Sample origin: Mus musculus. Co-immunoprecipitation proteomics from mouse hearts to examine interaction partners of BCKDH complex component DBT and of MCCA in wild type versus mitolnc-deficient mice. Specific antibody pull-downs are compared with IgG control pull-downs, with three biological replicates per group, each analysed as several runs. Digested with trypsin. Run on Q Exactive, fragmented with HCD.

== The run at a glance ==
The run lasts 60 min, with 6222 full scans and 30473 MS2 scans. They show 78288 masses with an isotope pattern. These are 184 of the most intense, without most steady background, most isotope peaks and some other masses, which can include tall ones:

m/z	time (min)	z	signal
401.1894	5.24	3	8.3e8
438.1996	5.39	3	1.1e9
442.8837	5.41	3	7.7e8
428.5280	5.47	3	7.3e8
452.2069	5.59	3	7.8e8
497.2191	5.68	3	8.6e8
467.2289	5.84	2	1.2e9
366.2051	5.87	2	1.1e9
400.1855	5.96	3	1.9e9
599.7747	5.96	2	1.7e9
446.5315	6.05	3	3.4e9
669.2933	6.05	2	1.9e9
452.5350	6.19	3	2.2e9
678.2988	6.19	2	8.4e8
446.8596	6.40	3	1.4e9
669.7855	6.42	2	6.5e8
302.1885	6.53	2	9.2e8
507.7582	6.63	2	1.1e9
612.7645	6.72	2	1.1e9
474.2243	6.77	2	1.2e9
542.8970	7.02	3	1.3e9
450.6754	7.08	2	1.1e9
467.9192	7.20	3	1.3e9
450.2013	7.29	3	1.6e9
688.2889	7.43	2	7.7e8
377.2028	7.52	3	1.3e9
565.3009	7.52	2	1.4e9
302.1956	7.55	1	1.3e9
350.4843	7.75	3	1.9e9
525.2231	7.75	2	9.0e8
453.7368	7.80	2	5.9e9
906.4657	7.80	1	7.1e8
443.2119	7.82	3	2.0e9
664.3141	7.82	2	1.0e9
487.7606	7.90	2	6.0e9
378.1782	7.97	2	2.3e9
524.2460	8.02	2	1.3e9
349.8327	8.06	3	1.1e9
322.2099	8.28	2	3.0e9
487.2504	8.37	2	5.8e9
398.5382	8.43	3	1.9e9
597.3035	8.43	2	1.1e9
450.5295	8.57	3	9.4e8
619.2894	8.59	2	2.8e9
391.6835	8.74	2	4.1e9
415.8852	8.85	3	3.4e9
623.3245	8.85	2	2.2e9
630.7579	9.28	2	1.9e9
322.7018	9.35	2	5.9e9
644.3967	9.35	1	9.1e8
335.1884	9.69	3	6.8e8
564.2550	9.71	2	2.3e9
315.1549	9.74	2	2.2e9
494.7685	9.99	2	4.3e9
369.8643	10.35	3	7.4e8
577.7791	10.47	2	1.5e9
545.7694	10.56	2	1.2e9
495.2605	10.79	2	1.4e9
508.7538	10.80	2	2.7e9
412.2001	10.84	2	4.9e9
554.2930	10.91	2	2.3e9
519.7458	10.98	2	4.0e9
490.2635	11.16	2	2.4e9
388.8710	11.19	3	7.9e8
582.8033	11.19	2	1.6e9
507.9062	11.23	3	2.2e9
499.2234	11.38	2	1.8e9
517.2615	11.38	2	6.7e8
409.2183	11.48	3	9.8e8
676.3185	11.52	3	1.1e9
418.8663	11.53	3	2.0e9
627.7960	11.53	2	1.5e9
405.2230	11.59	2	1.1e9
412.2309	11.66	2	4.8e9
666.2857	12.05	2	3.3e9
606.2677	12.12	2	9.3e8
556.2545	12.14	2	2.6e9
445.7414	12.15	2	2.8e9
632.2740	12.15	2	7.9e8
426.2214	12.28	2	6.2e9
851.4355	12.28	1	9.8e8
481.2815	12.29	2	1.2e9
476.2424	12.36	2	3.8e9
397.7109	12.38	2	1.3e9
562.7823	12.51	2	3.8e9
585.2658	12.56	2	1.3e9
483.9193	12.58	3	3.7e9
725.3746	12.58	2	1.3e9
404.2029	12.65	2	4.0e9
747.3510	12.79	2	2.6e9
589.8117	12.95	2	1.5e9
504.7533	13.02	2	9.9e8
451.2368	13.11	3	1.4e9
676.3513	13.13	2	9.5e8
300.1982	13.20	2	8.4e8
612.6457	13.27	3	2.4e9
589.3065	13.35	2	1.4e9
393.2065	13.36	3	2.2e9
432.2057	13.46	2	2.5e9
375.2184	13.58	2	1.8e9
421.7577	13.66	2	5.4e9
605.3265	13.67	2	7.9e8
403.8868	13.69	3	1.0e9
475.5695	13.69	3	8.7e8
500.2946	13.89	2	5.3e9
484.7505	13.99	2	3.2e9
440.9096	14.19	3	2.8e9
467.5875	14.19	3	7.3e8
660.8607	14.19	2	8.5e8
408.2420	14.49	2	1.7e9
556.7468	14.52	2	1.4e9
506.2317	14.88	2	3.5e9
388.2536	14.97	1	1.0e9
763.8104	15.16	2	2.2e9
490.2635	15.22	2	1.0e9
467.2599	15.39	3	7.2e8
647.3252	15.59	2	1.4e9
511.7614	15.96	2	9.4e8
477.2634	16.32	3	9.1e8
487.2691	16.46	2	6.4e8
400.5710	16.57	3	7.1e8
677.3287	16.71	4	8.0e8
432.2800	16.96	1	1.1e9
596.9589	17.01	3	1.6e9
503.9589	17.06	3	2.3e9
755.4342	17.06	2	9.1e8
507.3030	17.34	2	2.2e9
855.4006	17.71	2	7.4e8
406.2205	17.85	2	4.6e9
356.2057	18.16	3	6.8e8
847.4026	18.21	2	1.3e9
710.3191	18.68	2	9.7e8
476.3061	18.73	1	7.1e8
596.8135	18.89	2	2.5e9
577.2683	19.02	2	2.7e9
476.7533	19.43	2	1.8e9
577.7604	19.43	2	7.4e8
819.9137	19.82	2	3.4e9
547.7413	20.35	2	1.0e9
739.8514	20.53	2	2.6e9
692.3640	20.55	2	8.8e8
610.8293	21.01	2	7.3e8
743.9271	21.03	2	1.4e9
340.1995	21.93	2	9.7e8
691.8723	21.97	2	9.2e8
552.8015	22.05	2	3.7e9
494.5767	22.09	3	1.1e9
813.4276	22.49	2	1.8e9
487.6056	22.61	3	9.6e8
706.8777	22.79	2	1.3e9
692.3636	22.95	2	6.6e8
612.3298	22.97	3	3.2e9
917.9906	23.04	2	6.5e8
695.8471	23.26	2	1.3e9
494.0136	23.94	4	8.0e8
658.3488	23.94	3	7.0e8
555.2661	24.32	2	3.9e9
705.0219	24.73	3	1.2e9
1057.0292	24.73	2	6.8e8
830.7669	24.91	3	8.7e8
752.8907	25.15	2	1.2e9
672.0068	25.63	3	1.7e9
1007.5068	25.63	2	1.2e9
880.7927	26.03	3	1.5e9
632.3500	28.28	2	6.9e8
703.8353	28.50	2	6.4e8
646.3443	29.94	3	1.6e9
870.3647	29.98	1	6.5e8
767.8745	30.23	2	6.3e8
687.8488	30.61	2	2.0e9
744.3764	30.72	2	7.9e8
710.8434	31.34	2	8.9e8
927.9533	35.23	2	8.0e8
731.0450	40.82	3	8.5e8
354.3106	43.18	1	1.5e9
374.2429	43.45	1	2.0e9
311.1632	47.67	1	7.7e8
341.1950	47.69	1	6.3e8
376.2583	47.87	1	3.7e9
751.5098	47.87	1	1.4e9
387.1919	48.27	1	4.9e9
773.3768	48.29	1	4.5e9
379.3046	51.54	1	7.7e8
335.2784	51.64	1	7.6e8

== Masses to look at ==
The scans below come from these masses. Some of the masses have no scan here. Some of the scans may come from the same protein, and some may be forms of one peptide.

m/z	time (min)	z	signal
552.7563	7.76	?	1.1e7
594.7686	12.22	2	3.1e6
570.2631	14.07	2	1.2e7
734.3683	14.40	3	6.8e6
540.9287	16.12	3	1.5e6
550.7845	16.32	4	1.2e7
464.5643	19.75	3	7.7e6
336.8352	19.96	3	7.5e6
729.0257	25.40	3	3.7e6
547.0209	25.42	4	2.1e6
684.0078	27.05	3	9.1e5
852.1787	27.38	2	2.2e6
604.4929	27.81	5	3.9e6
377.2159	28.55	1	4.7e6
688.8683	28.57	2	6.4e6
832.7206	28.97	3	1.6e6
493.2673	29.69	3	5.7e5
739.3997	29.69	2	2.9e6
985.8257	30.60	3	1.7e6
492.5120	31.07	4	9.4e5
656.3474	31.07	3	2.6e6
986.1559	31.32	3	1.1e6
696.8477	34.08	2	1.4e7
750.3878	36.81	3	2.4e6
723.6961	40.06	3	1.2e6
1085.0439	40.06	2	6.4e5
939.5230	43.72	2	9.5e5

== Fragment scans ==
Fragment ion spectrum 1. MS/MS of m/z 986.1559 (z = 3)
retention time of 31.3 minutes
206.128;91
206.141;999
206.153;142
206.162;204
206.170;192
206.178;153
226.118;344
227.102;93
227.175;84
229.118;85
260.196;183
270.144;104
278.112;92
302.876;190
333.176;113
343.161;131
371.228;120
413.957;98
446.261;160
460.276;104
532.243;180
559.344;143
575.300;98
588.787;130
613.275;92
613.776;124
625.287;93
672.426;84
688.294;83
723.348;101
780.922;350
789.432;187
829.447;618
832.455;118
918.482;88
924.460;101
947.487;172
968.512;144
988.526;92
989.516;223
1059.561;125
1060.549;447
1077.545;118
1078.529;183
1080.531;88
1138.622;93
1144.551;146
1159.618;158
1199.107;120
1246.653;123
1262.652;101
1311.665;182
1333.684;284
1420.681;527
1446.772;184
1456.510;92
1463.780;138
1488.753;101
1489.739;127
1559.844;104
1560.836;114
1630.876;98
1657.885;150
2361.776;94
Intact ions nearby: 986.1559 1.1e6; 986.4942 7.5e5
Interpreted peaks:
m/z 333.176: y3
m/z 446.261: y4
m/z 575.300: y5
m/z 789.432: y7
m/z 918.482: y8
m/z 989.516: y9
m/z 1060.549: y10
m/z 1159.618: y11
m/z 1199.107: y24^2
m/z 1246.653: y12
m/z 1311.665: y26^2
m/z 1333.684: y13
m/z 1446.772: y14
m/z 1559.844: y15
m/z 1560.836: y15 M+1
m/z 1630.876: y16
Candidate peptides:
  GNYPQSSTAAPDHALLSSVAAETLQ[Deamidated]LGEK, 99%
Protein: Titin (Ttn, A2ASS6)

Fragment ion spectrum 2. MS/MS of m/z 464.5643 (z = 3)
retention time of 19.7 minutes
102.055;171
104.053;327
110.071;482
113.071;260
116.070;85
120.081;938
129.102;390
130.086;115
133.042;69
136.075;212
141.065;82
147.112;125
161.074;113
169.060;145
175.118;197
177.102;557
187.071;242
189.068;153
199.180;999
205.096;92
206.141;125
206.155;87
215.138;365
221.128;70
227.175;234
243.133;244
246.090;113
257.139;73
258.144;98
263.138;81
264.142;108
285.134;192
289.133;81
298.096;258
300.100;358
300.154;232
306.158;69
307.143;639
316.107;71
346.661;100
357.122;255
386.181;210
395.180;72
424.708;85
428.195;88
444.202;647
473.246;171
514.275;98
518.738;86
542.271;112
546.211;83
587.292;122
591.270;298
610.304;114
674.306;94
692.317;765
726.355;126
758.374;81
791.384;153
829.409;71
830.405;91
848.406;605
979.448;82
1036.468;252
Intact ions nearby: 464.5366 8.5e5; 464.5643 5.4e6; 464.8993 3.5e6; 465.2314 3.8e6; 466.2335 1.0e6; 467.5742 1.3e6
Interpreted peaks:
m/z 102.055: imm E
m/z 104.053: imm M
m/z 110.071: imm H
m/z 120.081: imm F
m/z 129.102: y1-H2O
m/z 130.086: y1-NH3
m/z 133.042: imm C(cam)
m/z 147.112: y1
m/z 161.074: internal-GM-CO
m/z 169.060: internal-EG-H2O
m/z 187.071: internal-EG
m/z 189.068: internal-GM
m/z 199.180: a2
m/z 215.138: internal-LE-CO
m/z 227.175: b2
m/z 243.133: internal-LE
m/z 246.090: internal-GMG
m/z 257.139: internal-FH-CO
m/z 258.144: internal-GVT
m/z 285.134: internal-FH
m/z 289.133: y2-H2O
m/z 298.096: internal-HC[Carbamidomethyl]
m/z 300.154: internal-LEG
m/z 307.143: y2
m/z 346.661: y5^2
m/z 386.181: internal-TFH
m/z 424.708: y7^2
m/z 444.202: y3
m/z 518.738: y9^2
m/z 546.211: internal-TFHC[Carbamidomethyl]
m/z 591.270: y4
m/z 674.306: y5-H2O
m/z 692.317: y5
m/z 791.384: y6
m/z 848.406: y7
m/z 979.448: y8
m/z 1036.468: y9
Candidate peptides:
  ILEGMGVTFHC[Carbamidomethyl]K, 99%
Protein: Titin (Ttn, A2ASS6)

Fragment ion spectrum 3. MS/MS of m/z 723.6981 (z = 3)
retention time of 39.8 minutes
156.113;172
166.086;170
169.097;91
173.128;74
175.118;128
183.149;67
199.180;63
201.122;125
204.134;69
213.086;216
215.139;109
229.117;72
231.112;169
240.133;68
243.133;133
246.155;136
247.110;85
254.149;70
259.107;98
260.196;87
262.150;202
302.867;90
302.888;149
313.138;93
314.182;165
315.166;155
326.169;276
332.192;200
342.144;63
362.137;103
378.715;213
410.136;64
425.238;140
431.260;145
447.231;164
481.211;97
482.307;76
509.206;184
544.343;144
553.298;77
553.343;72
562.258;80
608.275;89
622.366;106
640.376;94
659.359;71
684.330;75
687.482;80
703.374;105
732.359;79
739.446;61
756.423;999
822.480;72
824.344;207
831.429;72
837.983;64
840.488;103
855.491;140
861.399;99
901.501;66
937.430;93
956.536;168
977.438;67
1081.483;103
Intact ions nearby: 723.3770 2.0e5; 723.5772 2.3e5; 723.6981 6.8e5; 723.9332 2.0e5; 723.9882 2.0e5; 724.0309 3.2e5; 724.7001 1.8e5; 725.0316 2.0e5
Interpreted peaks:
m/z 204.134: y2
m/z 247.110: b2
m/z 314.182: y3-H2O
m/z 315.166: y3-NH3
m/z 326.169: internal-PDL
m/z 332.192: y3
m/z 362.137: b3
m/z 378.715: y7^2
m/z 410.136: internal-M[Oxidation]DF
m/z 425.238: internal-VPDL
m/z 431.260: y4
m/z 481.211: a4
m/z 509.206: b4
m/z 544.343: y5
m/z 553.298: internal-PDLVQ
m/z 608.275: b5
m/z 756.423: y7
m/z 824.344: b7
m/z 855.491: y8
m/z 937.430: b8
m/z 956.536: y9
Candidate peptides:
  VM[Oxidation]DFVTDLEFTVPDLVQGK, 99%
Protein: Titin (Ttn, A2ASS6)

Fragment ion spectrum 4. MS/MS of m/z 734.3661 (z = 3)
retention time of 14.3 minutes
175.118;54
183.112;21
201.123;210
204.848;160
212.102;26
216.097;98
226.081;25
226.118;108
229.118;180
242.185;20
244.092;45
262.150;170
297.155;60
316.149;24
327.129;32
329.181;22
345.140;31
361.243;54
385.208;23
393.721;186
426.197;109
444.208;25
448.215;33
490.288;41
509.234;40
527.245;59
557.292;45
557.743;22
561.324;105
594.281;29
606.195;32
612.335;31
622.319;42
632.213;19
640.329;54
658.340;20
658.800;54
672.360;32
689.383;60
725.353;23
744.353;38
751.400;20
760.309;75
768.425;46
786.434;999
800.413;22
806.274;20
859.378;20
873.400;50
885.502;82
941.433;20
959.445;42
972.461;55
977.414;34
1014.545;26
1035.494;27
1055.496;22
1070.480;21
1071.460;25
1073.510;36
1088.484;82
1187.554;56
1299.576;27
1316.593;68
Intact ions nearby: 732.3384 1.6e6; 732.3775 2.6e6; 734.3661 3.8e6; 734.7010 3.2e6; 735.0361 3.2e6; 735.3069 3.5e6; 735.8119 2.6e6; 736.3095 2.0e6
Interpreted peaks:
m/z 201.123: a2
m/z 216.097: internal-SQ
m/z 226.081: internal-NE-H2O
m/z 226.118: internal-PQ
m/z 229.118: b2
m/z 242.185: y2-H2O
m/z 244.092: internal-NE
m/z 297.155: internal-PQA
m/z 316.149: b3
m/z 327.129: internal-ESQ-H2O
m/z 329.181: internal-SQL
m/z 345.140: internal-ESQ
m/z 361.243: y3
m/z 385.208: y7-NH3^2
m/z 393.721: y7^2
m/z 426.197: b4-H2O
m/z 444.208: b4
m/z 490.288: y4
m/z 527.245: internal-PQAET
m/z 557.292: b5
m/z 561.324: y5
m/z 594.281: b11^2
m/z 640.329: internal-PQAETL
m/z 658.800: b12^2
m/z 672.360: y6-NH3
m/z 689.383: y6
m/z 768.425: y7-H2O
m/z 786.434: y7
m/z 800.413: b7
m/z 885.502: y8
m/z 972.461: b9
m/z 1014.545: y9
m/z 1055.496: b10-H2O
m/z 1073.510: b10
m/z 1187.554: b11
m/z 1299.576: b12-NH3
m/z 1316.593: b12
Candidate peptides:
  VESQLKDGDTNEVPQAETLK, 99%
Protein: Titin (Ttn, A2ASS6)

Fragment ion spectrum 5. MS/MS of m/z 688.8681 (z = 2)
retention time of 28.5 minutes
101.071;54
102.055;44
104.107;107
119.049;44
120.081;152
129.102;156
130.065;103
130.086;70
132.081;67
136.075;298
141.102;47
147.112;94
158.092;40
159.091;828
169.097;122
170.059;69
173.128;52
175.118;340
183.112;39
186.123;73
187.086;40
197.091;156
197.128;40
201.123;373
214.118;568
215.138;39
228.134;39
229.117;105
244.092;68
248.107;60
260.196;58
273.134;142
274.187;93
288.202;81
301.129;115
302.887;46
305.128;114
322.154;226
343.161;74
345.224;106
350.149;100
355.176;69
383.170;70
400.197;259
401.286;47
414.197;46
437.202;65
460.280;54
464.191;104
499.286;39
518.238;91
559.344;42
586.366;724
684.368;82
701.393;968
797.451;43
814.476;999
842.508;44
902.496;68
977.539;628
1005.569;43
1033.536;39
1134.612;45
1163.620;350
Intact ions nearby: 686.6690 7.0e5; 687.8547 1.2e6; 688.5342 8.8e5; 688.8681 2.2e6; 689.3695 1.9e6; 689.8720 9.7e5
Interpreted peaks:
m/z 101.071: imm Q
m/z 136.075: imm Y
m/z 158.092: y1-NH3
m/z 159.091: imm W
m/z 175.118: y1
m/z 186.123: a2
m/z 197.091: b2-NH3
m/z 201.123: internal-LN[Deamidated]-CO
m/z 214.118: b2
m/z 229.117: internal-LN[Deamidated]
m/z 273.134: internal-NW-CO
m/z 288.202: y2
m/z 301.129: internal-NW
m/z 322.154: internal-WY-CO
m/z 350.149: internal-WY
m/z 383.170: b3-NH3
m/z 400.197: b3
m/z 401.286: y3
m/z 414.197: internal-LN[Deamidated]GQ
m/z 464.191: internal-NWY
m/z 586.366: y5
m/z 684.368: y6-NH3
m/z 701.393: y6
m/z 797.451: y7-NH3
m/z 814.476: y7
m/z 977.539: y8
m/z 1163.620: y9
Candidate peptides:
  VNWYLN[Deamidated]GQLIR, 99%
Protein: Titin (Ttn, A2ASS6)

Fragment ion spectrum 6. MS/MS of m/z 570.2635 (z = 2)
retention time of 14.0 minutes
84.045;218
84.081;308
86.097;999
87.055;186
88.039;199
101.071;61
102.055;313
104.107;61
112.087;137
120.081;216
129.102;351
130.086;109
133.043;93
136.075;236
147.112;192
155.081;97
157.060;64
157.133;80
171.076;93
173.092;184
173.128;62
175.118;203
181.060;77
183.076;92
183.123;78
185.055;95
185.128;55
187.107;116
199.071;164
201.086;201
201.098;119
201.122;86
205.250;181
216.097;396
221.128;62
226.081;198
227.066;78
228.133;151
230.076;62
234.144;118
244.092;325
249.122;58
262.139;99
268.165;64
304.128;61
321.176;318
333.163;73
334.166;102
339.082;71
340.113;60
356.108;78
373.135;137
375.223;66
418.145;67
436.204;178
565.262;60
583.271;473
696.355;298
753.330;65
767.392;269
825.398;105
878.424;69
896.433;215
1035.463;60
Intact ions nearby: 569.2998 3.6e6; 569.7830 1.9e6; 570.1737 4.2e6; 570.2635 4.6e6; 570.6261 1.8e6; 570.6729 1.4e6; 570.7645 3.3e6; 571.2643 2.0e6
Interpreted peaks:
m/z 84.045: imm E-H2O
m/z 84.081: imm K-NH3
m/z 86.097: imm L/I
m/z 87.055: a1
m/z 88.039: imm D
m/z 102.055: imm E
m/z 120.081: imm F
m/z 129.102: y1-H2O
m/z 130.086: y1-NH3
m/z 147.112: y1
m/z 157.133: internal-AI-CO
m/z 173.092: internal-EA-CO
m/z 183.076: internal-EA-H2O
m/z 185.128: internal-AI
m/z 201.086: internal-EA
m/z 216.097: a2
m/z 226.081: b2-H2O
m/z 227.066: b2-NH3
m/z 234.144: y2
m/z 244.092: b2
m/z 321.176: y3
m/z 356.108: b3-NH3
m/z 373.135: b3
m/z 436.204: y4
m/z 565.262: y5-H2O
m/z 583.271: y5
m/z 696.355: y6
m/z 767.392: y7
m/z 878.424: y8-H2O
m/z 896.433: y8
Candidate peptides:
  NEEAIFDSSK, 99%
Protein: Titin (Ttn, A2ASS6)

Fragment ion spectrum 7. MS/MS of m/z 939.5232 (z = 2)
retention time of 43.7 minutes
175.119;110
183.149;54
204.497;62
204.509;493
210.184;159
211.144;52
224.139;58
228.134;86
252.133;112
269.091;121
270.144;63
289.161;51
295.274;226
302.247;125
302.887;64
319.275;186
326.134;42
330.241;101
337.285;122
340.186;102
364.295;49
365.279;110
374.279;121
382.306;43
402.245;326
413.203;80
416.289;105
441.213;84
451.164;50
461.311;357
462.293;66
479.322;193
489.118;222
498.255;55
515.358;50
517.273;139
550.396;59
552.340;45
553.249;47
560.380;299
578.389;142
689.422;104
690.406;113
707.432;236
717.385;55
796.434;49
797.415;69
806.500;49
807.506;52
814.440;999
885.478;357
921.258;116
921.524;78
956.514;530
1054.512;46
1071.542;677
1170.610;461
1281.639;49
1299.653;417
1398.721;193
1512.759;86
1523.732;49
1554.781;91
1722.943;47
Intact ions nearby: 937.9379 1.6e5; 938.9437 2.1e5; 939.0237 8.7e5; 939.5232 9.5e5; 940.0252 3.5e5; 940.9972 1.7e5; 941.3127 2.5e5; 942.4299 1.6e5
Interpreted peaks: no ion series assigned
Candidate peptides: not identified

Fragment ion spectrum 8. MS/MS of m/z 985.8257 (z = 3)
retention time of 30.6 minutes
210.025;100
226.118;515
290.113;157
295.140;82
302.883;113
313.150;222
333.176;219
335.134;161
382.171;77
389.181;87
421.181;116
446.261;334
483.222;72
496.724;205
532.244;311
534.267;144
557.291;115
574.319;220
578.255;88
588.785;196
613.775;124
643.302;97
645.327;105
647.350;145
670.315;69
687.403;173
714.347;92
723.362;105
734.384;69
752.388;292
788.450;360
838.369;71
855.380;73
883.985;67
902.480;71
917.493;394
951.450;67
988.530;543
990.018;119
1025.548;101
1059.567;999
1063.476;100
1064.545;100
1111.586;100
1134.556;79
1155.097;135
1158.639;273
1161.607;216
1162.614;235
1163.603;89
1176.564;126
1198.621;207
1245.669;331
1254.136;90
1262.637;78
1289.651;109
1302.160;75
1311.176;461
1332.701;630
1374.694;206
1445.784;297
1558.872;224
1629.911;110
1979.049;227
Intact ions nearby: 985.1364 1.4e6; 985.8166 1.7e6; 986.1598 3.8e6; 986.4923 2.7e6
Compared with scan 1, the neutral mass is about 0.99 Da lighter. Recurring here: scan 1's y3 and y4. Moved by the same mass: scan 1's y5 to 574.319, y7 to 788.450, y8 to 917.493, y9 to 988.530, y10 to 1059.567.
Interpreted peaks:
m/z 226.118: internal-PQ
m/z 295.140: internal-PQS-H2O
m/z 313.150: internal-PQS
m/z 333.176: y3
m/z 335.134: b3
m/z 389.181: internal-YPQ
m/z 421.181: internal-APDH
m/z 446.261: y4
m/z 534.267: internal-PDHAL
m/z 557.291: y5-NH3
m/z 574.319: y5
m/z 647.350: internal-PDHALL
m/z 687.403: y6
m/z 788.450: y7
m/z 883.985: y17^2
m/z 917.493: y8
m/z 988.530: y9
m/z 990.018: y19^2
m/z 1025.548: y20^2
m/z 1059.567: y10
m/z 1111.586: y22^2
m/z 1155.097: y23^2
m/z 1158.639: y11
m/z 1198.621: y24^2
m/z 1245.669: y12
m/z 1254.136: y25-NH3^2
m/z 1262.637: y25^2
m/z 1302.160: y26-H2O^2
m/z 1311.176: y26^2
m/z 1332.701: y13
m/z 1445.784: y14
m/z 1558.872: y15
m/z 1629.911: y16
m/z 1979.049: y19
Candidate peptides:
  GNYPQSSTAAPDHALLSSVAAETLQLGEK, 99%
Protein: Titin (Ttn, A2ASS6)

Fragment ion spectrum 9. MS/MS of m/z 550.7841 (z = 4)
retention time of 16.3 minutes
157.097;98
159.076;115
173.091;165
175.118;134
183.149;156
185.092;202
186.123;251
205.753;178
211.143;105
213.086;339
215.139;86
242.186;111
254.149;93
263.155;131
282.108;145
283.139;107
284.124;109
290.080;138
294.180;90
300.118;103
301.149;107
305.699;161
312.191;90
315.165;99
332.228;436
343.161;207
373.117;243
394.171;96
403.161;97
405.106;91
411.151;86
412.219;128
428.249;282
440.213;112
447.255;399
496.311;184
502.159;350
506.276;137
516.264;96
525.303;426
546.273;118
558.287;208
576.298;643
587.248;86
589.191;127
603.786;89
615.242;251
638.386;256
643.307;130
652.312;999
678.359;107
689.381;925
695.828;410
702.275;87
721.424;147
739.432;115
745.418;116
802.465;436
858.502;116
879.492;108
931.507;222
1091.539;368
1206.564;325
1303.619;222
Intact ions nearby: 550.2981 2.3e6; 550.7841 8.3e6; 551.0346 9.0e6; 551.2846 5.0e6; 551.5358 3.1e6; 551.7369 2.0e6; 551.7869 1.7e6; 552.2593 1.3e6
Interpreted peaks:
m/z 157.097: internal-SP-CO
m/z 159.076: internal-AS
m/z 173.091: internal-TA
m/z 183.149: internal-PL-CO
m/z 185.092: internal-SP
m/z 186.123: internal-KG
m/z 211.143: internal-PL
m/z 213.086: internal-PD
m/z 215.139: internal-LT
m/z 242.186: b2
m/z 254.149: b5-H2O^2
m/z 263.155: b5^2
m/z 282.108: internal-SPD-H2O
m/z 284.124: internal-GEP
m/z 290.080: internal-C[Carbamidomethyl]E
m/z 294.180: internal-PLT-H2O
m/z 300.118: internal-SPD
m/z 301.149: internal-DGK
m/z 312.191: internal-PLT
m/z 315.165: internal-KGE
m/z 332.228: y3
m/z 373.117: internal-PDC[Carbamidomethyl]
m/z 403.161: internal-C[Carbamidomethyl]EI
m/z 405.106: internal-DC[Carbamidomethyl]E
m/z 412.219: internal-KGEP
m/z 428.249: b4
m/z 447.255: y4
m/z 502.159: internal-PDC[Carbamidomethyl]E
m/z 525.303: b5
m/z 546.273: y9^2
m/z 558.287: y5-H2O
m/z 576.298: y5
m/z 603.786: y10^2
m/z 615.242: internal-PDC[Carbamidomethyl]EI
m/z 638.386: b6
m/z 643.307: y11-H2O^2
m/z 652.312: y11^2
m/z 689.381: y6
m/z 695.828: y12^2
m/z 721.424: b7-H2O
m/z 739.432: b7
m/z 802.465: y7
m/z 879.492: b9-H2O
m/z 931.507: y8
m/z 1091.539: y9
m/z 1206.564: y10
m/z 1303.619: y11
Candidate peptides:
  LKGEPLTASPDC[Carbamidomethyl]EIIEDGKK, 99%
Protein: Titin (Ttn, A2ASS6)

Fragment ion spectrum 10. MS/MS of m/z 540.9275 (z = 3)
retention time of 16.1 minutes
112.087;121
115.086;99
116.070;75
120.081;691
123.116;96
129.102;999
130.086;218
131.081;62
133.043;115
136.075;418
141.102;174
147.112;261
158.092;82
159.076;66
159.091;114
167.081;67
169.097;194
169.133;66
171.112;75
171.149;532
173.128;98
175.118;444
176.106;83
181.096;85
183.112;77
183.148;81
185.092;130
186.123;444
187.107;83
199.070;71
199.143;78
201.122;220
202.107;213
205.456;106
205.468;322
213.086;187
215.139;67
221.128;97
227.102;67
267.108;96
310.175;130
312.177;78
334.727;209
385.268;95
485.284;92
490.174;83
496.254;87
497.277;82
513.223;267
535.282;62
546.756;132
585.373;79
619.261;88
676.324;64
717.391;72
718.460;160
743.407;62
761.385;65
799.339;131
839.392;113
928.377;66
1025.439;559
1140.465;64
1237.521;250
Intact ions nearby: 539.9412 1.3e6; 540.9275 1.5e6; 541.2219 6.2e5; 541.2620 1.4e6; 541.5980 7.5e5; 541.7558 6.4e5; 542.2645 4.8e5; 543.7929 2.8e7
Interpreted peaks:
m/z 129.102: y1-H2O
m/z 130.086: y1-NH3
m/z 136.075: imm Y
m/z 147.112: y1
m/z 159.091: imm W
m/z 171.149: a2
m/z 199.143: b2
m/z 310.175: y2
m/z 490.174: internal-C[Propionamide]EW
m/z 496.254: y3
m/z 513.223: y7^2
m/z 619.261: y9^2
m/z 799.339: y5
m/z 928.377: y6
m/z 1025.439: y7
m/z 1140.465: y8
m/z 1237.521: y9
Candidate peptides:
  VVGKPDPEC[Propionamide]EWYK, 75%
  something else, 25%
Protein: Titin (Ttn, A2ASS6), if the peptide is right

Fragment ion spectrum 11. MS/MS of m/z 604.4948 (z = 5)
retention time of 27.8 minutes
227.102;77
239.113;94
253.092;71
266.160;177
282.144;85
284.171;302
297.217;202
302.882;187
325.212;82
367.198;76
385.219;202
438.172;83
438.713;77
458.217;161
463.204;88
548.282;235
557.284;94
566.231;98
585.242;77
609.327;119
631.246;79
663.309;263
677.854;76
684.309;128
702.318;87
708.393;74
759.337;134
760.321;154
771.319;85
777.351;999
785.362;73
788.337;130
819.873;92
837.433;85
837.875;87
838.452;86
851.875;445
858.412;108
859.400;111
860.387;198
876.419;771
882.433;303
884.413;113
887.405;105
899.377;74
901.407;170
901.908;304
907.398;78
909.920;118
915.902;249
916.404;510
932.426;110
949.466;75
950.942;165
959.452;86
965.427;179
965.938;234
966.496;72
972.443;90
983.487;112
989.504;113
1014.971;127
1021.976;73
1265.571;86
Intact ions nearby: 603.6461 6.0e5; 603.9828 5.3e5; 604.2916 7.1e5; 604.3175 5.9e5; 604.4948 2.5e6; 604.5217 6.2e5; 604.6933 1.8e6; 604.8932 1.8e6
Interpreted peaks:
m/z 227.102: internal-PE
m/z 239.113: internal-TH
m/z 253.092: internal-HN[Deamidated]
m/z 266.160: y2-H2O
m/z 284.171: y2
m/z 385.219: y3
m/z 438.172: internal-HN[Deamidated]GQ
m/z 438.713: y7^2
m/z 458.217: internal-GRPM[Oxidation]
m/z 548.282: y4
m/z 663.309: y5
m/z 759.337: y6-H2O
m/z 760.321: y6-NH3
m/z 777.351: y6
m/z 859.400: y7-NH3
m/z 876.419: y7
m/z 950.942: b16^2
m/z 983.487: b9
m/z 989.504: y8
m/z 1014.971: b17^2
Candidate peptides:
  VVGRPM[Oxidation]PETFWFHN[Deamidated]GQQIVNDYTHK at M+1, 85%
  something else, 15%
Protein: Titin (Ttn, A2ASS6)

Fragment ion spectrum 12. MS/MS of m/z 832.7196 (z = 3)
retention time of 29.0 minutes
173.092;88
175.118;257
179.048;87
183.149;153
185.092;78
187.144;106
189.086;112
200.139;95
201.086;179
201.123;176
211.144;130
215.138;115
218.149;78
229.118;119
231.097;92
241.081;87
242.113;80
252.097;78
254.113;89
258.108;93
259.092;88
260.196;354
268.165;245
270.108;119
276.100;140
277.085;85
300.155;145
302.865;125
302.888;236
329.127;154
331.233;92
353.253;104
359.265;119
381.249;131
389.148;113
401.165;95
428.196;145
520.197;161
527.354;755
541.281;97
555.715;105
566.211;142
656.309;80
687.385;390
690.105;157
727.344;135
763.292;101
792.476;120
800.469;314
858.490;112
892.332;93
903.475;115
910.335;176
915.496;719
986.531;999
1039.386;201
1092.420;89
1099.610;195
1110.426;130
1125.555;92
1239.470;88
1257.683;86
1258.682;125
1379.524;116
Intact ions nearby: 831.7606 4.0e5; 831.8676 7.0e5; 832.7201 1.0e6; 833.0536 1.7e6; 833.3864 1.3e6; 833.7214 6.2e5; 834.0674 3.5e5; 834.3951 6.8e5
Interpreted peaks:
m/z 173.092: internal-EA-CO
m/z 187.144: internal-TL-CO
m/z 189.086: b2
m/z 201.086: internal-EA
m/z 201.123: internal-DL-CO
m/z 215.138: internal-TL
m/z 229.118: internal-DL
m/z 231.097: internal-TE
m/z 241.081: internal-EE-H2O
m/z 258.108: internal-QE
m/z 259.092: internal-EE
m/z 260.196: y2
m/z 268.165: internal-PAV
m/z 277.085: internal-EM[Oxidation]
m/z 300.155: internal-LAD
m/z 329.127: internal-C[Carbamidomethyl]PA
m/z 359.265: y3
m/z 381.249: internal-PAVL
m/z 389.148: internal-DLC[Carbamidomethyl]
m/z 401.165: b4-H2O
m/z 428.196: internal-C[Carbamidomethyl]PAV
m/z 527.354: y5
m/z 566.211: b5
m/z 687.385: y6
m/z 763.292: b7-H2O
m/z 800.469: y7
m/z 892.332: b8-H2O
m/z 910.335: b8
m/z 915.496: y8
m/z 986.531: y9
m/z 1039.386: b9
m/z 1092.420: b10-H2O
m/z 1099.610: y10
m/z 1110.426: b10
m/z 1239.470: b11
m/z 1257.683: y12
m/z 1258.682: y12 M+1
m/z 1379.524: b13-H2O
Candidate peptides:
  TSTEM[Oxidation]SQEEAEGTLADLC[Carbamidomethyl]PAVLK, 99%
Protein: Titin (Ttn, A2ASS6)

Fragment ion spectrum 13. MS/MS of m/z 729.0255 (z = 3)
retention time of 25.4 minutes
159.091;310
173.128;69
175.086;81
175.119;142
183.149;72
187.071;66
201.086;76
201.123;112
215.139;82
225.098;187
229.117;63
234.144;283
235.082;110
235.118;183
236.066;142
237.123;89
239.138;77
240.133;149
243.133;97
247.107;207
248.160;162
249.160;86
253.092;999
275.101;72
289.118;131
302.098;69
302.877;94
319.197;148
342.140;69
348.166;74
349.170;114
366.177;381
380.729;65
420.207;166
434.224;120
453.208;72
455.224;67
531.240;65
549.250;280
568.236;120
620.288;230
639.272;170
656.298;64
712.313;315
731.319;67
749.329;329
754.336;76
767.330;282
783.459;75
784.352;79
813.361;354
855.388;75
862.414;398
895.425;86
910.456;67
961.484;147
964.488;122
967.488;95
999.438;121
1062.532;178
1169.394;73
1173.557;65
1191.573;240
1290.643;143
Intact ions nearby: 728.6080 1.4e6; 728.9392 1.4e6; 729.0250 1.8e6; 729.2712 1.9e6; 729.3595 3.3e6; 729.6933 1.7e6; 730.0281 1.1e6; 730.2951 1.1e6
Interpreted peaks:
m/z 173.128: internal-LS-CO
m/z 187.071: internal-DA
m/z 201.086: internal-EA
m/z 201.123: internal-LS
m/z 215.139: internal-IE-CO
m/z 225.098: a2
m/z 229.117: internal-VE
m/z 234.144: y2
m/z 235.082: b2-H2O
m/z 243.133: internal-IE
m/z 253.092: b2
m/z 348.166: b3-H2O
m/z 349.170: y3
m/z 366.177: b3
m/z 420.207: y4
m/z 453.208: b4
m/z 531.240: y5-H2O
m/z 549.250: y5
m/z 568.236: b5
m/z 620.288: y6
m/z 639.272: b6
m/z 731.319: y7-H2O
m/z 749.329: y7
m/z 767.330: b7
m/z 862.414: y8
m/z 895.425: b8
m/z 910.456: y17^2
m/z 961.484: y9
m/z 1062.532: y10
m/z 1173.557: y11-H2O
m/z 1191.573: y11
m/z 1290.643: y12
Candidate peptides:
  DHLSDAQKVETVIEAEADSK, 99%
Protein: Titin (Ttn, A2ASS6)

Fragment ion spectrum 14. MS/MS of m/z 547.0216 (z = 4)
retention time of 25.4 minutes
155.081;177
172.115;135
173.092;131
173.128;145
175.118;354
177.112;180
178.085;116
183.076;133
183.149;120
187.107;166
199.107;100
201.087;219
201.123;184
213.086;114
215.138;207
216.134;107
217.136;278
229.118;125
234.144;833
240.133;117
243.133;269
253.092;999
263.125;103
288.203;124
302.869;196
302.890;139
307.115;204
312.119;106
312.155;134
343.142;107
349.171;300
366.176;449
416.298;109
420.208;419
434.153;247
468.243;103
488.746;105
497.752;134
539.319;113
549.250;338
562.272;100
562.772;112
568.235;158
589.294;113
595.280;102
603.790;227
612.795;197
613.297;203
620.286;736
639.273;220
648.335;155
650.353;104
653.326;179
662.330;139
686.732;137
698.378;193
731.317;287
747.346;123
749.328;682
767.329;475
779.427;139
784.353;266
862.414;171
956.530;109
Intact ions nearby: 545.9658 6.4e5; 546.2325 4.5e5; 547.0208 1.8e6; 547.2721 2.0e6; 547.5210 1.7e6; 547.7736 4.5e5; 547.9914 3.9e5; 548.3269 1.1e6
Same neutral mass as scan 13, in a different charge state and at about the same time. Shared peaks include that scan's b7, y2, y3, y4, y5, y6, y7 and y8.
Interpreted peaks:
m/z 173.092: internal-EA-CO
m/z 173.128: internal-LS-CO
m/z 183.076: internal-EA-H2O
m/z 201.087: internal-EA
m/z 201.123: internal-LS
m/z 215.138: internal-IE-CO
m/z 216.134: y2-H2O
m/z 229.118: internal-VE
m/z 234.144: y2
m/z 243.133: internal-IE
m/z 253.092: b2
m/z 349.171: y3
m/z 366.176: b3
m/z 420.208: y4
m/z 488.746: b9-H2O^2
m/z 497.752: b9^2
m/z 549.250: y5
m/z 562.272: b10^2
m/z 562.772: b10^2 M+1
m/z 568.235: b5
m/z 589.294: b16^3
m/z 603.790: b11-H2O^2
m/z 612.795: b11^2
m/z 613.297: b11^2 M+1
m/z 620.286: y6
m/z 639.273: b6
m/z 653.326: b12-H2O^2
m/z 662.330: b12^2
m/z 731.317: y7-H2O
m/z 749.328: y7
m/z 767.329: b7
m/z 862.414: y8
Candidate peptides:
  DHLSDAQKVETVIEAEADSK, 99%
Protein: Titin (Ttn, A2ASS6)

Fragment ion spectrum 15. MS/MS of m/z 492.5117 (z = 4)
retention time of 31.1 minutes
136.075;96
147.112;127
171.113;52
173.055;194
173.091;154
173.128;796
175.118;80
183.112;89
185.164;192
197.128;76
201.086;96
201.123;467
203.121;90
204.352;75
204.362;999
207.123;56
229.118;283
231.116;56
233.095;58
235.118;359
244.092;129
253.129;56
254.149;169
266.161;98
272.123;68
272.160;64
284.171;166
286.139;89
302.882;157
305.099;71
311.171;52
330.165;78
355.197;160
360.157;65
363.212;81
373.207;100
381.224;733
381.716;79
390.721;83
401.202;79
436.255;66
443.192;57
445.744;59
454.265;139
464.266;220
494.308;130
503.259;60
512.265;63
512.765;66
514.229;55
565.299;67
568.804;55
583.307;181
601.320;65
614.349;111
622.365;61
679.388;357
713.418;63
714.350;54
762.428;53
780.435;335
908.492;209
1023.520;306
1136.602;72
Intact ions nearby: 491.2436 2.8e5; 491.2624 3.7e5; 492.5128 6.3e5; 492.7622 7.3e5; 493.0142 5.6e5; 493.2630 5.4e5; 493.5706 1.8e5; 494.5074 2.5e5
Interpreted peaks:
m/z 147.112: y1
m/z 173.055: internal-DG
m/z 173.091: internal-AT
m/z 173.128: a2
m/z 183.112: b2-H2O
m/z 201.123: b2
m/z 203.121: internal-MV-CO
m/z 207.123: internal-PH-CO
m/z 229.118: internal-VE
m/z 231.116: internal-MV
m/z 235.118: internal-PH
m/z 244.092: internal-DGA
m/z 254.149: b3-H2O
m/z 266.161: y2-H2O
m/z 272.160: b3
m/z 284.171: y2
m/z 286.139: internal-IDG
m/z 330.165: internal-TVE
m/z 355.197: b4-H2O
m/z 360.157: internal-VEM
m/z 363.212: y3-H2O
m/z 373.207: b4
m/z 381.224: y3
m/z 381.716: y7-H2O^2
m/z 390.721: y7^2
m/z 401.202: internal-ATVE
m/z 445.744: y9-H2O^2
m/z 454.265: b5-H2O
m/z 494.308: y4
m/z 503.259: y10-H2O^2
m/z 512.265: y10^2
m/z 512.765: y10^2 M+1
m/z 568.804: y11^2
m/z 583.307: b6-H2O
m/z 601.320: b6
m/z 622.365: y5
m/z 679.388: y6
m/z 714.350: b7-H2O
m/z 762.428: y7-H2O
m/z 780.435: y7
m/z 908.492: y9
m/z 1023.520: y10
m/z 1136.602: y11
Candidate peptides:
  SIATVEMVIDGATGQLPHK, 99%
Protein: Titin (Ttn, A2ASS6)

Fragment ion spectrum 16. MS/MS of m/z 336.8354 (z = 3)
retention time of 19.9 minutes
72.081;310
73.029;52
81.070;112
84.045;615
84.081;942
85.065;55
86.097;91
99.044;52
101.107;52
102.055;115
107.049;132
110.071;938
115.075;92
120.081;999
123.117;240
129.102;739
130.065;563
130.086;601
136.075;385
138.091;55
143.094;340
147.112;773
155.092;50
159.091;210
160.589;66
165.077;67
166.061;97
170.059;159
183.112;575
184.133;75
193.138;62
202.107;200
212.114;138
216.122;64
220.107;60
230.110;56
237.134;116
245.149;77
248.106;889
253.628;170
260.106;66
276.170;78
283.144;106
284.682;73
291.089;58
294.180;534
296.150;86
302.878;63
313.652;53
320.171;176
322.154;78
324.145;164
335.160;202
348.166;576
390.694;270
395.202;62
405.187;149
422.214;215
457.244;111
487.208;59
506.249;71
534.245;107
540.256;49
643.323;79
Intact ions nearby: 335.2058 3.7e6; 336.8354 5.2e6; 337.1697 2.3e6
Interpreted peaks:
m/z 72.081: imm V
m/z 84.045: imm E-H2O
m/z 84.081: imm K-NH3
m/z 101.107: imm K
m/z 102.055: a1
m/z 110.071: imm H
m/z 120.081: imm F
m/z 129.102: y1-H2O
m/z 130.086: y1-NH3
m/z 136.075: imm Y
m/z 147.112: y1
m/z 159.091: imm W
m/z 237.134: internal-VH
m/z 276.170: y2-H2O
m/z 294.180: y2
m/z 296.150: internal-HW-CO
m/z 313.652: y4-NH3^2
m/z 324.145: internal-HW
m/z 348.166: b3-H2O
m/z 390.694: y5^2
m/z 457.244: y3
m/z 487.208: internal-HWY
m/z 534.245: b4-H2O
m/z 643.323: y4
Candidate peptides:
  EVHWYFK, 99%
Protein: Titin (Ttn, A2ASS6)

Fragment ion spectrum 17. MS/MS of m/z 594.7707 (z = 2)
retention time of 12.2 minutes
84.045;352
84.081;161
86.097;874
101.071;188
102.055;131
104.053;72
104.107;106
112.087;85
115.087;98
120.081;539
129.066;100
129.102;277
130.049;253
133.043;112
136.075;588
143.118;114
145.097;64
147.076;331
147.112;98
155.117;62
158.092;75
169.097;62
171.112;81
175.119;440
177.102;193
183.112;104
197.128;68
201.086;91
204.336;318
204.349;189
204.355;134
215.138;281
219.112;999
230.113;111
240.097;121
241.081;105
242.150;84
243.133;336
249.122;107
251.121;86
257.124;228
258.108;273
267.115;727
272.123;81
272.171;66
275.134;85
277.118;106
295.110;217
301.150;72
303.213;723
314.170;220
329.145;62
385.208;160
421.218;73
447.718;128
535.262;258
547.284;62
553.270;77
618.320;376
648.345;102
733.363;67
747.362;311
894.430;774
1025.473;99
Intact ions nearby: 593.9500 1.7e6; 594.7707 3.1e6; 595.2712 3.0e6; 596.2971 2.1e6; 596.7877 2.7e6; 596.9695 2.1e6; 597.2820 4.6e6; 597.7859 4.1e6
Interpreted peaks:
m/z 84.045: imm E-H2O
m/z 84.081: imm K-NH3
m/z 102.055: imm E
m/z 104.053: imm M
m/z 112.087: imm R-NH3
m/z 120.081: imm F
m/z 136.075: imm Y
m/z 158.092: y1-NH3
m/z 175.119: y1
m/z 267.115: a2
m/z 295.110: b2
m/z 301.150: y5-NH3^2
m/z 303.213: y2
m/z 447.718: y7^2
m/z 547.284: y4
m/z 618.320: y5
m/z 747.362: y6
m/z 894.430: y7
m/z 1025.473: y8
Candidate peptides:
  YMFEAEDKR, 99%
Protein: Titin (Ttn, A2ASS6)

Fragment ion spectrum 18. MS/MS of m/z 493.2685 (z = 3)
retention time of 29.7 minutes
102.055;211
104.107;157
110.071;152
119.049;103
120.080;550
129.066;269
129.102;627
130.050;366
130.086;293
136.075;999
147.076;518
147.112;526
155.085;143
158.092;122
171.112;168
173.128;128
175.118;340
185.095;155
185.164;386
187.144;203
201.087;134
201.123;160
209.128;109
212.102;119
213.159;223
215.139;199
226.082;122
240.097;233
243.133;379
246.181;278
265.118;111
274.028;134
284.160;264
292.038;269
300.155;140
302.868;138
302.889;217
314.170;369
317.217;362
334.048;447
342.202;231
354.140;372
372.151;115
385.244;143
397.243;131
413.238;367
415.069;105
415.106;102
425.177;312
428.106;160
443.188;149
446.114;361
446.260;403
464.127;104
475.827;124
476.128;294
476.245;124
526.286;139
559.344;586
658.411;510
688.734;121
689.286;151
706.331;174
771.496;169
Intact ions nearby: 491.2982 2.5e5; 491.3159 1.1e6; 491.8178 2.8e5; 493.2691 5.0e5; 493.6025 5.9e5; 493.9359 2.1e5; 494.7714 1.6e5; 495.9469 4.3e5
Interpreted peaks:
m/z 102.055: a1
m/z 129.102: y1-H2O
m/z 130.086: y1-NH3
m/z 136.075: imm Y
m/z 147.112: y1
m/z 240.097: b2-H2O
m/z 246.181: y2
m/z 300.155: internal-EAV
m/z 314.170: internal-IEA
m/z 317.217: y3
m/z 342.202: internal-VIE
m/z 354.140: b3-H2O
m/z 372.151: b3
m/z 413.238: internal-VIEA
m/z 425.177: b4-H2O
m/z 443.188: b4
m/z 446.260: y4
m/z 559.344: y5
m/z 658.411: y6
m/z 689.286: b6-H2O
m/z 771.496: y7
Candidate peptides:
  EQNAYTLVIEAVK, 99%
Protein: Titin (Ttn, A2ASS6)

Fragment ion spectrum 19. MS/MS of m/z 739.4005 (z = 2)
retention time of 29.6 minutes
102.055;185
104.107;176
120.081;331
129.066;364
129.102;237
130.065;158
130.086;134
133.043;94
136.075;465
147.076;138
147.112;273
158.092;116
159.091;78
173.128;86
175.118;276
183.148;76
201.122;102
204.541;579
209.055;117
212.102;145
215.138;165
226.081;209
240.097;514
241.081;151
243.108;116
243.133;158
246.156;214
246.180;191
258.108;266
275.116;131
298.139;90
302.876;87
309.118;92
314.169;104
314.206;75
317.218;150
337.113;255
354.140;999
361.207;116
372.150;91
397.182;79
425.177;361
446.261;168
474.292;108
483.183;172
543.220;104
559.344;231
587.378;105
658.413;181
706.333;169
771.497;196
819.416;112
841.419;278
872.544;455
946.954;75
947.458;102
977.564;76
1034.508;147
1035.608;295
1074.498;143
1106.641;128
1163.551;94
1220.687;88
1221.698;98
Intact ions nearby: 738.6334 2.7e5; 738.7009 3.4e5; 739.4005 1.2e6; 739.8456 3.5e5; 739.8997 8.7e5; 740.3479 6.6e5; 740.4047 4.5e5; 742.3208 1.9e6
The same neutral mass as scan 18, at another charge and at about the same time. Shared peaks include that scan's b3, y1, y2, y3, y4, y5, y6 and y7.
Interpreted peaks:
m/z 102.055: a1
m/z 129.102: y1-H2O
m/z 130.086: y1-NH3
m/z 136.075: imm Y
m/z 147.112: y1
m/z 215.138: internal-TL
m/z 240.097: b2-H2O
m/z 241.081: b2-NH3
m/z 243.133: internal-IE
m/z 246.180: y2
m/z 258.108: b2
m/z 314.169: internal-IEA
m/z 314.206: internal-TLV
m/z 317.218: y3
m/z 354.140: b3-H2O
m/z 372.150: b3
m/z 425.177: b4-H2O
m/z 446.261: y4
m/z 559.344: y5
m/z 658.413: y6
m/z 771.497: y7
m/z 872.544: y8
m/z 1035.608: y9
m/z 1106.641: y10
m/z 1220.687: y11
m/z 1221.698: y11 M+1
Candidate peptides:
  EQNAYTLVIEAVK, 99%
Protein: Titin (Ttn, A2ASS6)
Probable second peptide in the scan: QNQEYQVLLDVK (2+, m/z 738.89): b2 243.108, y3 361.207, y4 474.292, y5 587.378, y8 977.564

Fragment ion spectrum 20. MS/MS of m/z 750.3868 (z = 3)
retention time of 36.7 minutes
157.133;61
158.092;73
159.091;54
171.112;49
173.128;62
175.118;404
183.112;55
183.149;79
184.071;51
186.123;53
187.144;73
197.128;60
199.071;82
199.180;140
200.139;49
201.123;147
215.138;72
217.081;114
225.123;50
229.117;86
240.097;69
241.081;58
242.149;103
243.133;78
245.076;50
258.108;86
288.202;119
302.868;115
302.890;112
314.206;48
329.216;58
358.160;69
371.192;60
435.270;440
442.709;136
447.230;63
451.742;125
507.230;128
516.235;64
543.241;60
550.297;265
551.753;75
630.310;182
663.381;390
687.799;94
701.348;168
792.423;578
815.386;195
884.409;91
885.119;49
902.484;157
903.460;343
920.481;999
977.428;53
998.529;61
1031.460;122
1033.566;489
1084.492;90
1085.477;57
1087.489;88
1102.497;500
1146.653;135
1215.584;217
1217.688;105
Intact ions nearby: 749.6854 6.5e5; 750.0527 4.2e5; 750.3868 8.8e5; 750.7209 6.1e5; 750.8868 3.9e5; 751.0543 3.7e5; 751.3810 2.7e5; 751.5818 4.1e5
Interpreted peaks:
m/z 158.092: y1-NH3
m/z 175.118: y1
m/z 240.097: b3-H2O
m/z 258.108: b3
m/z 792.423: b8
m/z 1033.566: b10
m/z 1215.584: y11
Candidate peptides:
  AEGPPRLAIQGPEDSPSRQSR at M+1, 35%
  something else, 65%
Protein: Myeloid leukemia factor 2 (Mlf2, Q99KX1), if the peptide is right

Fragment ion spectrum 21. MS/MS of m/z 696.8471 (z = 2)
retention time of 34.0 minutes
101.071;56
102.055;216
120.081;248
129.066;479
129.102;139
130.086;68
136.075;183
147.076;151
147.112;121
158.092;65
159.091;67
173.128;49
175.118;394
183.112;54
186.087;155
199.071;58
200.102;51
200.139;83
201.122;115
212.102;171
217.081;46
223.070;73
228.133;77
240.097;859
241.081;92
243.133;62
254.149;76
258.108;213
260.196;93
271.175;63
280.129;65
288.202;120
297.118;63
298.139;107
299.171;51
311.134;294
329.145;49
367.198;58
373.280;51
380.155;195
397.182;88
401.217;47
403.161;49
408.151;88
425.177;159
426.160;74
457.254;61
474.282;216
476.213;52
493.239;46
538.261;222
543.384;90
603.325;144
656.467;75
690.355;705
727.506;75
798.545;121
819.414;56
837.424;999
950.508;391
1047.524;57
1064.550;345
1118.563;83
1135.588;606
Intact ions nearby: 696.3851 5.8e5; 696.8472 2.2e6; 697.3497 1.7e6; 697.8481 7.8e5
Interpreted peaks:
m/z 101.071: imm Q
m/z 102.055: a1
m/z 120.081: imm F
m/z 158.092: y1-NH3
m/z 159.091: imm W
m/z 175.118: y1
m/z 186.087: internal-AN
m/z 199.071: internal-SE-H2O
m/z 200.102: internal-QA
m/z 200.139: internal-NL-CO
m/z 217.081: internal-SE
m/z 228.133: internal-NL
m/z 240.097: b2-H2O
m/z 241.081: b2-NH3
m/z 258.108: b2
m/z 271.175: y2-NH3
m/z 288.202: y2
m/z 299.171: internal-ANL
m/z 311.134: b3-H2O
m/z 329.145: b3
m/z 403.161: internal-SEW
m/z 425.177: b4-H2O
m/z 426.160: b4-NH3
m/z 457.254: y3-NH3
m/z 474.282: y3
m/z 538.261: b5-H2O
m/z 603.325: y4
m/z 690.355: y5
m/z 819.414: y6-H2O
m/z 837.424: y6
m/z 950.508: y7
m/z 1047.524: y8-NH3
m/z 1064.550: y8
m/z 1118.563: y9-NH3
m/z 1135.588: y9
Candidate peptides:
  EQANLFSEWLR, 99%
Protein: Titin (Ttn, A2ASS6)

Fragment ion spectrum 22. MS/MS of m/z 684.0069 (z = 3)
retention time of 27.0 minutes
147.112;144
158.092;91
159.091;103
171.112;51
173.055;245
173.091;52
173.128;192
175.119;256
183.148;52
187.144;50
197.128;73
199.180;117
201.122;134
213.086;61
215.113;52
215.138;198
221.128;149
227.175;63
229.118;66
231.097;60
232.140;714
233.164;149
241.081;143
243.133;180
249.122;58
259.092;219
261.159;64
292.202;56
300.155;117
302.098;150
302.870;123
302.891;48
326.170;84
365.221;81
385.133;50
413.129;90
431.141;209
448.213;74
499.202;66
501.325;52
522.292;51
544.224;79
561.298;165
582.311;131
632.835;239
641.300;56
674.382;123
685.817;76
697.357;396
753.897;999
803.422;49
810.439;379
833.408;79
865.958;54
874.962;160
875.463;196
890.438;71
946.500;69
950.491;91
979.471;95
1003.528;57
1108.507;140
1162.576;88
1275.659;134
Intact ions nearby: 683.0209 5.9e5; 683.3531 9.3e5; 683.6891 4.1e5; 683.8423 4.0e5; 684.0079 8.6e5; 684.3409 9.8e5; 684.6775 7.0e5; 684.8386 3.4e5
Interpreted peaks:
m/z 158.092: y1-NH3
m/z 173.055: b2
m/z 175.119: y1
m/z 187.144: internal-LT-CO
m/z 197.128: internal-LT-H2O
m/z 199.180: internal-II-CO
m/z 213.086: internal-ET-H2O
m/z 215.113: y2-NH3
m/z 215.138: internal-LT
m/z 227.175: internal-II
m/z 231.097: internal-ET
m/z 232.140: y2
m/z 241.081: internal-EE-H2O
m/z 243.133: internal-EI
m/z 259.092: internal-EE
m/z 302.098: b3
m/z 413.129: b4-H2O
m/z 431.141: b4
m/z 448.213: y4
m/z 544.224: b5
m/z 561.298: y5
m/z 582.311: y10^2
m/z 632.835: y11^2
m/z 674.382: y6
m/z 697.357: y12^2
m/z 753.897: y13^2
m/z 803.422: y7
m/z 810.439: y14^2
m/z 865.958: y15-H2O^2
m/z 874.962: y15^2
m/z 875.463: y15^2 M+1
m/z 950.491: y8
Candidate peptides:
  GDEEIIETGRFEILTDGR, 99%
Protein: Titin (Ttn, A2ASS6)

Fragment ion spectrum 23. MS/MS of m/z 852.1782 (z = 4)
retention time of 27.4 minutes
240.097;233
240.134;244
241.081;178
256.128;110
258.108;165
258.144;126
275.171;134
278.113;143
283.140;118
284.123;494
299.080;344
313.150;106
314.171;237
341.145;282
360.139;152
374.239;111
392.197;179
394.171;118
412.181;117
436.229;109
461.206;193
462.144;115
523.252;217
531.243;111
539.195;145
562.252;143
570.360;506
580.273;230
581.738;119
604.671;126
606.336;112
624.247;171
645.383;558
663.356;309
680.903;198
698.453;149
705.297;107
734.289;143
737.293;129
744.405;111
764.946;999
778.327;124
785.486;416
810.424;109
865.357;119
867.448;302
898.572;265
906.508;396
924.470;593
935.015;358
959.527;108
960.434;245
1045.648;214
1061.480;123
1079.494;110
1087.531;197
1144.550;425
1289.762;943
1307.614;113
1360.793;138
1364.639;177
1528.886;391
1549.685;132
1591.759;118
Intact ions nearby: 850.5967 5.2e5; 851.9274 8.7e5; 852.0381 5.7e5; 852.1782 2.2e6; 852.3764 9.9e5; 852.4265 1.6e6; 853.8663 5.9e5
Interpreted peaks:
m/z 240.097: internal-EQ-H2O
m/z 240.134: internal-PAA
m/z 258.108: internal-EQ
m/z 258.144: y2-NH3
m/z 275.171: y2
m/z 283.140: internal-AGPG
m/z 284.123: internal-PGE
m/z 314.171: b3
m/z 341.145: internal-GPGE
m/z 360.139: internal-TEE
m/z 374.239: y3
m/z 392.197: internal-PFF
m/z 461.206: b4
m/z 523.252: internal-PGEPAA
m/z 562.252: b5
m/z 570.360: y5
m/z 604.671: y17^3
m/z 645.383: y11^2
m/z 680.903: y12^2
m/z 698.453: y6
m/z 764.946: y14^2
m/z 778.327: b7
m/z 785.486: y7
m/z 865.357: b8
m/z 898.572: y8
m/z 906.508: y17^2
m/z 935.015: y18^2
m/z 960.434: b9-H2O
m/z 1045.648: y9
m/z 1061.480: b10-H2O
m/z 1079.494: b10
m/z 1289.762: y11
m/z 1360.793: y12
m/z 1528.886: y14
Candidate peptides:
  DVVM[Oxidation]TDTSITEEQAGPGEPAAPFFISKPVVQK at M+1, 98%
Protein: Titin (Ttn, A2ASS6)

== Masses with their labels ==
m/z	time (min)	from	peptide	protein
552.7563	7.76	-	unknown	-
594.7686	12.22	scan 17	YMFEAEDKR	Ttn
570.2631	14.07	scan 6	NEEAIFDSSK	Ttn
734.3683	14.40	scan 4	VESQLKDGDTNEVPQAETLK	Ttn
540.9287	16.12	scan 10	VVGKPDPEC[Propionamide]EWYK (uncertain)	Ttn, if the peptide is right
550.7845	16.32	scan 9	LKGEPLTASPDC[Carbamidomethyl]EIIEDGKK	Ttn
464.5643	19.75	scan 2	ILEGMGVTFHC[Carbamidomethyl]K	Ttn
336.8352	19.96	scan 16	EVHWYFK	Ttn
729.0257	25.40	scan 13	DHLSDAQKVETVIEAEADSK	Ttn
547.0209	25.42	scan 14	DHLSDAQKVETVIEAEADSK	Ttn
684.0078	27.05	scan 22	GDEEIIETGRFEILTDGR	Ttn
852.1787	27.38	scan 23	DVVM[Oxidation]TDTSITEEQAGPGEPAAPFFISKPVVQK at M+1	Ttn
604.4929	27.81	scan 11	VVGRPM[Oxidation]PETFWFHN[Deamidated]GQQIVNDYTHK at M+1	Ttn
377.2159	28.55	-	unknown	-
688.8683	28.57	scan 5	VNWYLN[Deamidated]GQLIR	Ttn
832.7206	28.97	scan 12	TSTEM[Oxidation]SQEEAEGTLADLC[Carbamidomethyl]PAVLK	Ttn
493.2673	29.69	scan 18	EQNAYTLVIEAVK	Ttn
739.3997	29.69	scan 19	EQNAYTLVIEAVK	Ttn
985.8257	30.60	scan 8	GNYPQSSTAAPDHALLSSVAAETLQLGEK	Ttn
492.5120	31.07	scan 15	SIATVEMVIDGATGQLPHK	Ttn
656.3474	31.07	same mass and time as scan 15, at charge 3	SIATVEMVIDGATGQLPHK	Ttn
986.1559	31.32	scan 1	GNYPQSSTAAPDHALLSSVAAETLQ[Deamidated]LGEK	Ttn
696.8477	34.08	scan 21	EQANLFSEWLR	Ttn
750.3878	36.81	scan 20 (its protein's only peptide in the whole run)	AEGPPRLAIQGPEDSPSRQSR at M+1 (only a guess)	Mlf2, if the peptide is right (rests on one peptide)
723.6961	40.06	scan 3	VM[Oxidation]DFVTDLEFTVPDLVQGK	Ttn
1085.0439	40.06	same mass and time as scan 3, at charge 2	VM[Oxidation]DFVTDLEFTVPDLVQGK	Ttn
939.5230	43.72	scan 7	unknown	-

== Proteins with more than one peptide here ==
- Scans 1, 2, 3, 4, 5, 6, 8, 9, 11, 12, 13, 14, 15, 16, 17, 18, 19, 21, 22 and 23: 17 peptides of Titin (Ttn, A2ASS6). These scans cover residues 233-251, 1063-1094, 1304-1315, 1486-1510, 1878-1888, 3886-3914, 4074-4084, 4172-4191, 4204-4223, 4233-4255, 4279-4285, 4300-4312, 13574-13593, 13698-13706, 14287-14304, 14464-14473 and 15326-15344 of its 35213 residues. Scan 10 may belong here too.